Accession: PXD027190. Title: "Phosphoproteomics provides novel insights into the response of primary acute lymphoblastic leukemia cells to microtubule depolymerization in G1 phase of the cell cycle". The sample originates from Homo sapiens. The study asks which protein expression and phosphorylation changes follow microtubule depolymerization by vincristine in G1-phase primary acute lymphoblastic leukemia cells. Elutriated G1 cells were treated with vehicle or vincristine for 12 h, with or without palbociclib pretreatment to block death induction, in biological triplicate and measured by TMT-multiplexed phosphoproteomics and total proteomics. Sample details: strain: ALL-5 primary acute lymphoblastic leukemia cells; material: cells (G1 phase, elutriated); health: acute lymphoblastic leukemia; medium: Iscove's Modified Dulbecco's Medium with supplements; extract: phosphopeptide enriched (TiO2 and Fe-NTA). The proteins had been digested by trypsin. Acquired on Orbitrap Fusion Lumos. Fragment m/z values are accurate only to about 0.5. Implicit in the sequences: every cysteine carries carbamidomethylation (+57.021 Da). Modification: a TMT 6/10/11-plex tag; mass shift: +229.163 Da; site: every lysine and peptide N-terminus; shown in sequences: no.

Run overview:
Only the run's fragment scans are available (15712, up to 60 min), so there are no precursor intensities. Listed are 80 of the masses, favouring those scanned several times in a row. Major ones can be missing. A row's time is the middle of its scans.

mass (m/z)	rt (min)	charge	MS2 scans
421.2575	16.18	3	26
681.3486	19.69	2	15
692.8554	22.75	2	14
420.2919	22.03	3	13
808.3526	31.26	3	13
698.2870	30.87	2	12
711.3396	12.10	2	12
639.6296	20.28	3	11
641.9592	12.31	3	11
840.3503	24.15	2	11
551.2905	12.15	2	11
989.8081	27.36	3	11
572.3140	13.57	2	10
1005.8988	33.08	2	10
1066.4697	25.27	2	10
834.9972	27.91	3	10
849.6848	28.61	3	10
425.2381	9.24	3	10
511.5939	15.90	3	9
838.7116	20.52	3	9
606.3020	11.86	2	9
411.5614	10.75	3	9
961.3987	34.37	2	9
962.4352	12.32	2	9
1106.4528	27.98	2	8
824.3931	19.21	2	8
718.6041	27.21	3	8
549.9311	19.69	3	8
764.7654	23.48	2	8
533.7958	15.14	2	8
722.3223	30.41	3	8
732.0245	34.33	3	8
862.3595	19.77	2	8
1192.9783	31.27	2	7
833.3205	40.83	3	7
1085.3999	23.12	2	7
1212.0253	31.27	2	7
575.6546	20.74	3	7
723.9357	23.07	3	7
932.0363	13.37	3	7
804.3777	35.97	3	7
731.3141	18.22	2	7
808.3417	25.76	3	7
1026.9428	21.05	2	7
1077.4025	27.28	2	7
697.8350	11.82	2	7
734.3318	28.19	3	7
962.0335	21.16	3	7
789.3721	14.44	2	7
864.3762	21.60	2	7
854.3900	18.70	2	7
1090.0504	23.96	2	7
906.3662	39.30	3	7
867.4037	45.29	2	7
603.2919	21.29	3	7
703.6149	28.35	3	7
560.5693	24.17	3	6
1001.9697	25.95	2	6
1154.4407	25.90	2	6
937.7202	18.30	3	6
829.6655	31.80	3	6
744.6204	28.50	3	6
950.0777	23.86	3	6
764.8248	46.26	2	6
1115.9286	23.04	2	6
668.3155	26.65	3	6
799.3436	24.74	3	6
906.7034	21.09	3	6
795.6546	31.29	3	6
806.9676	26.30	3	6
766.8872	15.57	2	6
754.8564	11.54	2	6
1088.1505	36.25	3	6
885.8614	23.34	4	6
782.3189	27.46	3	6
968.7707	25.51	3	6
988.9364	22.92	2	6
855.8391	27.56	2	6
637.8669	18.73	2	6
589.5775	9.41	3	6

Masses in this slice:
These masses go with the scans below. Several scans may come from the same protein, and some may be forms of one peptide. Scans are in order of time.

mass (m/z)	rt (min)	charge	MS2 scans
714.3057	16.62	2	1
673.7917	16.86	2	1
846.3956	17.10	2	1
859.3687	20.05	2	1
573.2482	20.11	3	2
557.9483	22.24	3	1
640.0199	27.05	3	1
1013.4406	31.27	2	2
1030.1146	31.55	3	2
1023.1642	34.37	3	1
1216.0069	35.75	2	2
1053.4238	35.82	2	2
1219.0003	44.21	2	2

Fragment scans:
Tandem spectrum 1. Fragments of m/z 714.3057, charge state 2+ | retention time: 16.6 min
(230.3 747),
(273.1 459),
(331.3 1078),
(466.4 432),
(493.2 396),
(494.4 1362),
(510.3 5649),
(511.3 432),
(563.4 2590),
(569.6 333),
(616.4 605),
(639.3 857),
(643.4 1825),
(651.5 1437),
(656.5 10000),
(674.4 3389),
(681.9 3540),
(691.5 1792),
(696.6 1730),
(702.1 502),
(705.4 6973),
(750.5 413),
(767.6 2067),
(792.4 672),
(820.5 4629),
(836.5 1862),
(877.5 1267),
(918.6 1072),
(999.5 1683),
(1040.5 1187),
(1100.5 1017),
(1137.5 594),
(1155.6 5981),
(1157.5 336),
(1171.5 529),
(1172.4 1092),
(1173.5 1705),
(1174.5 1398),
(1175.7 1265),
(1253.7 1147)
Top hit: TYS(ph)QEGYDR - very strong, 99%
Fragment assignments: y4 = 510.3, y5 = 639.3, y6 = 767.6, b1 = 331.3, b2 = 494.4, b5 = 918.6, b8 = 1253.7, y2-17 = 273.1, y4-17 = 493.2, y6-17 = 750.5, y7-98 = 836.5, y8-98 = 999.5, b3-98 = 563.4, b3-18 = 643.4, b4-98 = 691.5, b5-98 = 820.5, b6-98 = 877.5, b7-98 = 1040.5, b8-98 = 1155.6, a2 = 466.4, precursor-18^2 = 705.4, y4 M+1 = 511.3

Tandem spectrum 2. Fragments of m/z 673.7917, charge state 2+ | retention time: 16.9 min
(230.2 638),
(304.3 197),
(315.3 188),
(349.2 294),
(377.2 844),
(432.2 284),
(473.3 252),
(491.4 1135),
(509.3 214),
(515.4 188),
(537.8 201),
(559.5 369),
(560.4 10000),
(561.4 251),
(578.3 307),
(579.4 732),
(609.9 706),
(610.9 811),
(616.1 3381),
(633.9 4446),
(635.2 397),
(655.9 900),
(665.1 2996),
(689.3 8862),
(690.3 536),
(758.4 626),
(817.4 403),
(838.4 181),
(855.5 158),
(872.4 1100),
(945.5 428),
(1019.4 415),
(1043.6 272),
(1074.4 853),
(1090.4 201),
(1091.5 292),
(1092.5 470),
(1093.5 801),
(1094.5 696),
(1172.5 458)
Top hit: FNS(ph)PCQER - very strong, 99%
Fragment assignments: y2 = 304.3, y3 = 432.2, y5 = 689.3, b1 = 377.2, b2 = 491.4, b6 = 1043.6, b7 = 1172.5, y6-98 = 758.4, y6-18 = 838.4, y7-98 = 872.4, b2-18 = 473.3, b3-98 = 560.4, b5-98 = 817.4, b6-98 = 945.5, b7-98 = 1074.4, a1 = 349.2, precursor-18^2 = 665.1, b3-98 M+1 = 561.4, y5 M+1 = 690.3

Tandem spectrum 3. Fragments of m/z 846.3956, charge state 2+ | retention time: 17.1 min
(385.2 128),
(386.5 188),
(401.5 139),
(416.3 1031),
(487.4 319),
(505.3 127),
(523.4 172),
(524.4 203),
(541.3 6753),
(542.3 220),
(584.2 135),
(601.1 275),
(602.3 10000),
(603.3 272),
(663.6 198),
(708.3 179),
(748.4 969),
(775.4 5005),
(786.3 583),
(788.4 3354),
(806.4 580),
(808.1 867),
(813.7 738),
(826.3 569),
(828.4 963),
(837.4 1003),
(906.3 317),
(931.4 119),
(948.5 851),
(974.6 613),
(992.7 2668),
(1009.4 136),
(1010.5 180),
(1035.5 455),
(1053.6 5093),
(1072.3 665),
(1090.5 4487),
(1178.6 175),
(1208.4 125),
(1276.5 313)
Top hit: ADADPSPTS(ph)PPTAR - strong, 90%
Fragment assignments: y5 = 541.3, y6 = 708.3, y8 = 906.3, y10 = 1090.5, y12 = 1276.5, b2 = 416.3, b3 = 487.4, b4 = 602.3, b6 = 786.3, y10-98 = 992.7, y10-18 = 1072.3, y12-98 = 1178.6, b4-18 = 584.2, b9-98 = 1053.6, precursor-18^2 = 837.4, y5 M+1 = 542.3

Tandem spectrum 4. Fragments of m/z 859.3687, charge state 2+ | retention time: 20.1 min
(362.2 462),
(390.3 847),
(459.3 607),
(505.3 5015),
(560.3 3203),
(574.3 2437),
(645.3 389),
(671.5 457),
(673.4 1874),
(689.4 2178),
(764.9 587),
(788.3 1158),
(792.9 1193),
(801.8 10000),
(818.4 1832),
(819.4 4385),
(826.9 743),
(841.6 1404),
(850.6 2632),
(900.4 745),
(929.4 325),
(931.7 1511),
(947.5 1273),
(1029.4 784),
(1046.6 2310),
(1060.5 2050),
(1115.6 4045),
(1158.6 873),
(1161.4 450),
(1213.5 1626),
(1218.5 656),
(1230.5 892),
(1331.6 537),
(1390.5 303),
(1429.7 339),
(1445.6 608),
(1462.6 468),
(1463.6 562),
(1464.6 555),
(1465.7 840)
Top hit: CDS(ph)VEEETGINR - very strong, 99%
Fragment assignments: y4 = 459.3, y5 = 560.3, y6 = 689.4, y7 = 818.4, y8 = 947.5, y9 = 1046.6, y10 = 1213.5, b1 = 390.3, b2 = 505.3, b5 = 900.4, b6 = 1029.4, b7 = 1158.6, b10 = 1429.7, y6-18 = 671.5, y8-18 = 929.4, y10-98 = 1115.6, y11-98 = 1230.5, b3-98 = 574.3, b4-98 = 673.4, b7-98 = 1060.5, b8-98 = 1161.4, b9-98 = 1218.5, b10-98 = 1331.6, b11-98 = 1445.6, a1 = 362.2, precursor-18^2 = 850.6

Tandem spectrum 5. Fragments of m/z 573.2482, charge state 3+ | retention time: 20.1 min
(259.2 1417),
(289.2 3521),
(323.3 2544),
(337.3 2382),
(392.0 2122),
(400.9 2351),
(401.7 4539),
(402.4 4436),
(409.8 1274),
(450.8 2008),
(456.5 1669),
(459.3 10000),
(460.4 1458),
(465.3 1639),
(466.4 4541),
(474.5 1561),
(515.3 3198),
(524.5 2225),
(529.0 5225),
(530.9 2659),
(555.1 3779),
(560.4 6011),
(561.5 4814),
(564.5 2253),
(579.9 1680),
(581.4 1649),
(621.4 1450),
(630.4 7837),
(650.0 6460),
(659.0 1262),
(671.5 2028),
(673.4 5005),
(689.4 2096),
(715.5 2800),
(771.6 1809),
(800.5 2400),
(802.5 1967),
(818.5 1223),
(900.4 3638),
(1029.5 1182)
Same neutral mass as scan 4, at another charge and at about the same time. The peaks in common include scan 4's b5, y4, y5, y6 and y7.
Top hit: CDS(ph)VEEETGINR - very strong, 99%
Fragment assignments: y2 = 289.2, y3 = 402.4, y4 = 459.3, y5 = 560.4, y6 = 689.4, y7 = 818.5, y7^2 = 409.8, y8^2 = 474.5, b5 = 900.4, b5^2 = 450.8, b6^2 = 515.3, b7^2 = 579.9, b8^2 = 630.4, b9^2 = 659.0, b10^2 = 715.5, y7-18^2 = 400.9, y8-18^2 = 465.3, b4-98 = 673.4, b5-98 = 802.5, b6-98^2 = 466.4, b7-98^2 = 530.9, b8-98^2 = 581.4, b8-18^2 = 621.4, b9-18^2 = 650.0, b6 or y9-17 = 1029.5, y4 M+1 = 460.4

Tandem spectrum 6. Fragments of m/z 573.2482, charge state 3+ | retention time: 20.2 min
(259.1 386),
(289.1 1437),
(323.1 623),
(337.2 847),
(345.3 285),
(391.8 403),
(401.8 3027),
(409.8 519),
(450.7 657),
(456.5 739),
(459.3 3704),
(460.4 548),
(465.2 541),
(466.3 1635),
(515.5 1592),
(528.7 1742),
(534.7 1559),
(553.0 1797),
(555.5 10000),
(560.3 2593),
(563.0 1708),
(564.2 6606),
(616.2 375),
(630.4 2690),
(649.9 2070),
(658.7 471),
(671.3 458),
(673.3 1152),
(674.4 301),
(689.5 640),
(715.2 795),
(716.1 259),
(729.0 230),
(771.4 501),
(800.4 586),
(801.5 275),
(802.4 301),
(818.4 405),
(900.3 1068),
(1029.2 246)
The same precursor as scan 5 and at about the same time. The peaks in common include that scan's b9^2, b10^2, y2, y4, y5, y6, y7 and y7^2.
Top hit: CDS(ph)VEEETGINR - very strong, 99%
Fragment assignments: y2 = 289.1, y4 = 459.3, y5 = 560.3, y6 = 689.5, y6^2 = 345.3, y7 = 818.4, y7^2 = 409.8, b4 = 771.4, b5 = 900.3, b8^2 = 630.4, b9^2 = 658.7, b10^2 = 715.2, y6-18 = 671.3, y7-18 = 800.4, y8-18^2 = 465.2, b4-98 = 673.3, b5-98 = 802.4, b6-98^2 = 466.3, b9-18^2 = 649.9, b6^2 or y9-17^2 = 515.5, y4 M+1 = 460.4, b4-98 M+1 = 674.4, y7-18 M+1 = 801.5

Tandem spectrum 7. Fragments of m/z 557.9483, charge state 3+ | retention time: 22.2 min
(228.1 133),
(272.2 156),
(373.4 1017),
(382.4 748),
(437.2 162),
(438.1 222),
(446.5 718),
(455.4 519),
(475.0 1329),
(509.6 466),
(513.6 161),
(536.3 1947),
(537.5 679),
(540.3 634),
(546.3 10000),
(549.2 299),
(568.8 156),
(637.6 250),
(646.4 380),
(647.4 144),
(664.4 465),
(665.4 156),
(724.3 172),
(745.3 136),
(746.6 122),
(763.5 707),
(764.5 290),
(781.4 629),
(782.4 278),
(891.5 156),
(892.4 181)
Top hit: YIASVQGSTPS(ph)PR - very strong, 98%
Fragment assignments: y2 = 272.2, y4 = 536.3, y7 = 781.4, y8^2 = 455.4, b4 = 664.4, b5 = 763.5, b7^2 = 475.0, b4-18 = 646.4, b5-18^2 = 373.4, b4-18 M+1 = 647.4, b4 M+1 = 665.4, b5 M+1 = 764.5, y7 M+1 = 782.4

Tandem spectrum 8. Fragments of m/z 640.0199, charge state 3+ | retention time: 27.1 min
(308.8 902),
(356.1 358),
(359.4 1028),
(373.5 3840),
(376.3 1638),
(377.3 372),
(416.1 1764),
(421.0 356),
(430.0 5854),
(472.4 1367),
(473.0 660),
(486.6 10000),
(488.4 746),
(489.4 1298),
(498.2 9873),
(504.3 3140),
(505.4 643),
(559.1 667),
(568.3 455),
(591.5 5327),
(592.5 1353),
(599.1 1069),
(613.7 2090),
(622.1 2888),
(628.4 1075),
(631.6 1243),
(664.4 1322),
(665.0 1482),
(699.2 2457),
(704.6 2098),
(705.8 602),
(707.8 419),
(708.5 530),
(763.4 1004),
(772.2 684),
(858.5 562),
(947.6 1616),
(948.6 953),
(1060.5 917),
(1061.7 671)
Top hit: RTEELIY(ph)LSQK - very strong, 99%
Fragment assignments: y1 = 376.3, y2 = 504.3, y3 = 591.5, y4 = 704.6, y5 = 947.6, y6 = 1060.5, b3^2 = 308.8, b4^2 = 373.5, b5 = 858.5, b5^2 = 430.0, b6^2 = 486.6, b8^2 = 664.4, b10^2 = 772.2, y1-17 = 359.4, b5-18^2 = 421.0, b7-18^2 = 599.1, b9-18^2 = 699.2, y1 M+1 = 377.3, y2 M+1 = 505.4, y3 M+1 = 592.5, y4 M+1 = 705.8, y5 M+1 = 948.6, y6 M+1 = 1061.7

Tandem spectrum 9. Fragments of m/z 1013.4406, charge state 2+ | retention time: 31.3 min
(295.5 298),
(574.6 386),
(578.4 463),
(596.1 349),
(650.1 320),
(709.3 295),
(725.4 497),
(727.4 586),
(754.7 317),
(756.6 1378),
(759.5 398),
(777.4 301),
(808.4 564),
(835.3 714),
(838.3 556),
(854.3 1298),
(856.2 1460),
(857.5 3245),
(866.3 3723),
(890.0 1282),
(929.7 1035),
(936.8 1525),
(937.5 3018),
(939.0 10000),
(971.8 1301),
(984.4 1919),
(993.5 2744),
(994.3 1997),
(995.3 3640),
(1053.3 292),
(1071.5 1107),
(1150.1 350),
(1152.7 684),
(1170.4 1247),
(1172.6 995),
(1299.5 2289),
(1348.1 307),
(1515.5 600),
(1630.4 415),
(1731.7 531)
Top hit: SQES(ph)LTSQESEDTYL - strong, 90% / S(ph)QESLTSQESEDTYL - very weak, 5%
Fragment assignments under the best match: y6 = 727.4, y7 = 856.2, y8 = 984.4, y9 = 1071.5, y10 = 1172.6, b5 = 854.3, b8 = 1170.4, b9 = 1299.5, b11 = 1515.5, b12 = 1630.4, b13 = 1731.7, y6-18 = 709.3, y7-18 = 838.3, y9-18 = 1053.3, b5-98 = 756.6, b6-98 = 857.5, b6-18 = 937.5, b8-18 = 1152.7

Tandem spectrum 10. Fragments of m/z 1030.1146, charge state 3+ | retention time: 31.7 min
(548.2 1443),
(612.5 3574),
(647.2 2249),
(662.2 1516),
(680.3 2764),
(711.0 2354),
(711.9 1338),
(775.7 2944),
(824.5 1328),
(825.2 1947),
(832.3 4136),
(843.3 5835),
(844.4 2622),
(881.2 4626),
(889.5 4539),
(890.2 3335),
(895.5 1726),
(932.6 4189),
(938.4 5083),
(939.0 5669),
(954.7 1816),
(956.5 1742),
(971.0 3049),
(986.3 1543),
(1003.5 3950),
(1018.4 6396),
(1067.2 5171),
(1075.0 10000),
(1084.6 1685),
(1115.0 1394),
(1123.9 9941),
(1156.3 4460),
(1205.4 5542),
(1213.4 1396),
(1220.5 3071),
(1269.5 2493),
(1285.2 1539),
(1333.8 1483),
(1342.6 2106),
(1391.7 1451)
Top hit: TDRLEHLES(ph)QELDEQIYQEDEC - very strong, 99%
Fragment assignments: y5 = 680.3, y6 = 843.3, y7 = 956.5, y8 = 1084.6, y9 = 1213.4, b7^2 = 548.2, b8^2 = 612.5, b11^2 = 824.5, b12^2 = 881.2, b14^2 = 1003.5, b15^2 = 1067.2, b16^2 = 1123.9, b17^2 = 1205.4, b18^2 = 1269.5, b19^2 = 1333.8, b21^3 = 971.0, y5-18 = 662.2, b9-98^2 = 647.2, b10-98^2 = 711.0, b11-98^2 = 775.7, b12-98^2 = 832.3, b15-98^2 = 1018.4, b16-98^2 = 1075.0, b17-98^2 = 1156.3, b18-98^2 = 1220.5, b20-98^2 = 1342.6, b20-98^3 = 895.5, b13-98^2 or b19^3 = 889.5, b13^2 or b21-98^3 = 938.4

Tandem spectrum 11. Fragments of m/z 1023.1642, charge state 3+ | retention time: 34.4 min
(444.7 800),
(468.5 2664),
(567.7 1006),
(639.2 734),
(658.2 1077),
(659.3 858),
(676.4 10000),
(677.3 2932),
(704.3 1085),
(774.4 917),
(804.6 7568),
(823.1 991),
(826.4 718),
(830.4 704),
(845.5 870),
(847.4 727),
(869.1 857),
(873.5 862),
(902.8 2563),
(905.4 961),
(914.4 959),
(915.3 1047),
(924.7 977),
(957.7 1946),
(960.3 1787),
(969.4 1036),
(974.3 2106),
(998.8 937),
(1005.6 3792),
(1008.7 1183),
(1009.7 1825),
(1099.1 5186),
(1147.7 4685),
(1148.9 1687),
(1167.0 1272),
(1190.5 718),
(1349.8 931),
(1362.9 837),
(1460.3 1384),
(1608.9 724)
Top hit: IS(ph)YTPPES(ph)PVPSYASSTPLHVPVPR - weak, 60% / ISYT(ph)PPES(ph)PVPSYASSTPLHVPVPR - very weak, 30%
Fragment assignments under the best match: y6 = 704.3, y8 = 914.4, y15^2 = 804.6, y17^2 = 902.8, y20^2 = 1099.1, y21^2 = 1147.7, y24^2 = 1362.9, b4 = 774.4, b10 = 1460.3, b12^2 = 823.1, y23-18^3 = 847.4, b4-98 = 676.4, b15-18^2 = 974.3, b23-98^2 = 1349.8, b4-98 M+1 = 677.3

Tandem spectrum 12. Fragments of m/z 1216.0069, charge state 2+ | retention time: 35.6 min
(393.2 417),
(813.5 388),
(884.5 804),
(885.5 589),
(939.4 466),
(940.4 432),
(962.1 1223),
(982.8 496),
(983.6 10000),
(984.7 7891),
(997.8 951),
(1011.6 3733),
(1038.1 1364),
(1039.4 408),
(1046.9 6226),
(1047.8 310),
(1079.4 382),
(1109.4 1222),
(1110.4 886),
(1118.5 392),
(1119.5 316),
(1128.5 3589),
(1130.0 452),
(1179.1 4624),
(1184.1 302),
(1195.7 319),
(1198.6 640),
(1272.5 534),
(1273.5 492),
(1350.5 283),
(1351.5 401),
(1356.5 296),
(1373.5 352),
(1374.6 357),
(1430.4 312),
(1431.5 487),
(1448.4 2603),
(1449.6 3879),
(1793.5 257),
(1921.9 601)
Top hit: YFGTDAVPDGS(ph)DEEEVAYTG - strong, 90%
Fragment assignments: y10 = 1179.1, y12 = 1351.5, y13 = 1448.4, b5 = 813.5, b6 = 884.5, b7 = 983.6, b9 = 1195.7, b15 = 1921.9, y13-98 = 1350.5, y13-18 = 1430.4, y14-98 = 1449.6, b6 M+1 = 885.5, b7 M+1 = 984.7

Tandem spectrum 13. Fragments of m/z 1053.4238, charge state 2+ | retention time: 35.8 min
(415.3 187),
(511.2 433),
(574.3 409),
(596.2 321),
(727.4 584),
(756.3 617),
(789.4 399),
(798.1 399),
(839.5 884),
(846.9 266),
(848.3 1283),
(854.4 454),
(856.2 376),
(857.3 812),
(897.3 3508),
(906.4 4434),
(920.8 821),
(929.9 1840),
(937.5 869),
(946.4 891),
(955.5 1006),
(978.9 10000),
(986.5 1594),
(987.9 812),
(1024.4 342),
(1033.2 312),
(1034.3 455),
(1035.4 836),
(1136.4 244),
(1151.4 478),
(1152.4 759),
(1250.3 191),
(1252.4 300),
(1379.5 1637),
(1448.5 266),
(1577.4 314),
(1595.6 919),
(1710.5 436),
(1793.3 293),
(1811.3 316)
Compared with scan 9, this peptide measures about 79.97 Da heavier. The peaks in common include that scan's b5, y6 and y7. Moved by the same mass: that scan's b9 to 1379.5, b11 to 1595.6, b12 to 1710.5, y9 to 1151.4, y10 to 1252.4.
Top hit: SQES(ph)LTS(ph)QESEDTYL - weak, 55% / SQES(ph)LT(ph)SQESEDTYL - very weak, 35%
Fragment assignments under the best match: y4 = 511.2, y6 = 727.4, y7 = 856.2, y9 = 1151.4, y10 = 1252.4, b3 = 574.3, b5 = 854.4, b6 = 955.5, b9 = 1379.5, b11 = 1595.6, b12 = 1710.5, b5-98 = 756.3, b6-98 = 857.3, b6-18 = 937.5, b7-98 = 1024.4, b8-98 = 1152.4, b10-18 = 1448.5

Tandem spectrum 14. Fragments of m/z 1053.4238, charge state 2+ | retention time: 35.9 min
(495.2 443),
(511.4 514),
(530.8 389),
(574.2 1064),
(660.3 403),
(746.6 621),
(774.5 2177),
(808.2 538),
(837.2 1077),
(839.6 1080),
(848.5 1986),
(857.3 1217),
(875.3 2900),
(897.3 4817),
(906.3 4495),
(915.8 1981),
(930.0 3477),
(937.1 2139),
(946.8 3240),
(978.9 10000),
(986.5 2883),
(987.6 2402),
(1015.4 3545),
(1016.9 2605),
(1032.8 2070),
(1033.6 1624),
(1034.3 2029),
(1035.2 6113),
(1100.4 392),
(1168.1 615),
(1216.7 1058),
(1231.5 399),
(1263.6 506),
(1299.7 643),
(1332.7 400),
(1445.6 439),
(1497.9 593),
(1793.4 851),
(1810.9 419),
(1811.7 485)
Top hit: SQESLTS(ph)QES(ph)EDTYL - moderate, 75% / SQESLTS(ph)QESEDT(ph)YL - very weak, 5%
Fragment assignments under the best match: y4 = 511.4, y9 = 1231.5, y11 = 1445.6, b3 = 574.2, b5 = 774.5, b6 = 875.3, b9 = 1299.7, b6-18 = 857.3, b11-98 = 1497.9, a5 = 746.6

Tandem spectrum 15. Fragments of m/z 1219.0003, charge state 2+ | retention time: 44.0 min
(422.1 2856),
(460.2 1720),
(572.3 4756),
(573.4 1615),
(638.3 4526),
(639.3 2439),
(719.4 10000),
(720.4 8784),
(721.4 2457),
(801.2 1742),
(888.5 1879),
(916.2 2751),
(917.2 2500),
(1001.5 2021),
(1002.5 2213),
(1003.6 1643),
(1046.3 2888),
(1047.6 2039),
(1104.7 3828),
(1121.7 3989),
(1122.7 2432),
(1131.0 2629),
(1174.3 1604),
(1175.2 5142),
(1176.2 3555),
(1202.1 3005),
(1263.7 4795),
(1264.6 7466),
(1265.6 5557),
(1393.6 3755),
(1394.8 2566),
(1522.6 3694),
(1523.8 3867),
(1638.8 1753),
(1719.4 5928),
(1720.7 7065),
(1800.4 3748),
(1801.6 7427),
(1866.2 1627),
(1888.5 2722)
Top hit: VGWFPANYVEEDYSEY(ph)C - moderate, 80% / VGWFPANYVEEDYS(ph)EYC - very weak, 10% / VGWFPANYVEEDY(ph)SEYC - very weak, 5%
Fragment assignments under the best match: y2 = 422.1, y4 = 638.3, y5 = 801.2, y6 = 916.2, y8 = 1174.3, b3 = 572.3, b4 = 719.4, b7 = 1001.5, b9 = 1263.7, b3 M+1 = 573.4, y4 M+1 = 639.3

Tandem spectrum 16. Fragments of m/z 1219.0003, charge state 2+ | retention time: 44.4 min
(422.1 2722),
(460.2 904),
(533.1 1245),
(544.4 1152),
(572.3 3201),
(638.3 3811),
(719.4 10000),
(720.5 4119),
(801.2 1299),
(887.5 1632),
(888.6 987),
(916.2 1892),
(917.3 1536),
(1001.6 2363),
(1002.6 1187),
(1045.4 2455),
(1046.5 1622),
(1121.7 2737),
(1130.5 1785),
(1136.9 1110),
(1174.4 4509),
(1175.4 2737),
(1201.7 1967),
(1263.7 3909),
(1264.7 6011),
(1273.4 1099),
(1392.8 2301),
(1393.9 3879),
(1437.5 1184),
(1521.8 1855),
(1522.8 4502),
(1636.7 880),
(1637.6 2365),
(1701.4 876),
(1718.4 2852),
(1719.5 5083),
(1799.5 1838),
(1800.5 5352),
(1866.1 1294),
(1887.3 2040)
Top hit: VGWFPANYVEEDYSEY(ph)C - very strong, 98%
Fragment assignments: y2 = 422.1, y4 = 638.3, y5 = 801.2, y6 = 916.2, y7 = 1045.4, y8 = 1174.4, y9 = 1273.4, y13 = 1718.4, b3 = 572.3, b4 = 719.4, b6 = 887.5, b7 = 1001.6, b9 = 1263.7, b10 = 1392.8, b11 = 1521.8, b12 = 1636.7, y3-18 = 533.1, a3 = 544.4, b4 M+1 = 720.5, b6 M+1 = 888.6, b7 M+1 = 1002.6, y7 M+1 = 1046.5, y8 M+1 = 1175.4

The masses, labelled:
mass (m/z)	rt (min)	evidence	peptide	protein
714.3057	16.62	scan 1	TYS(ph)QEGYDR	KMT2E
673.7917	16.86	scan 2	FNS(ph)PCQER	KMT2E
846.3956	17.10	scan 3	ADADPSPTS(ph)PPTAR	UCKL1
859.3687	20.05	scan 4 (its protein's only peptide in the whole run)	CDS(ph)VEEETGINR	HMGCR (rests on one peptide)
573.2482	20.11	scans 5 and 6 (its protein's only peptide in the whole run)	CDS(ph)VEEETGINR	HMGCR (rests on one peptide)
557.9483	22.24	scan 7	YIASVQGSTPS(ph)PR	RANBP2
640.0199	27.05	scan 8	RTEELIY(ph)LSQK	ARHGEF5
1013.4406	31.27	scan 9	SQES(ph)LTSQESEDTYL (site uncertain)	TBC1D10A
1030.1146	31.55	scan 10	TDRLEHLES(ph)QELDEQIYQEDEC	ETV6
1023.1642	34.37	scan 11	IS(ph)YTPPES(ph)PVPSYASSTPLHVPVPR (site uncertain)	ETV6
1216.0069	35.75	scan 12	YFGTDAVPDGS(ph)DEEEVAYTG	UCKL1
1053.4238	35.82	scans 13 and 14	SQESLTS(ph)QES(ph)EDTYL (site uncertain)	TBC1D10A
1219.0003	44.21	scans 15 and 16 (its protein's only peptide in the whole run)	VGWFPANYVEEDYSEY(ph)C	VAV1 (rests on one peptide)

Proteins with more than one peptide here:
- Scans 1 and 2: 2 peptides of Inactive histone-lysine N-methyltransferase 2E (KMT2E, Q8IZD2). These scans cover residues 835-842 and 964-972 of its 1858 residues.
- Scans 3 and 12: 2 peptides of Uridine-cytidine kinase-like 1 (UCKL1, Q9NWZ5). These scans cover residues 8-21 and 529-548 of its 548 residues.
- Scans 10 and 11: 2 peptides of Transcription factor ETV6 (ETV6, P41212). These scans cover residues 15-39 and 431-452 of its 452 residues.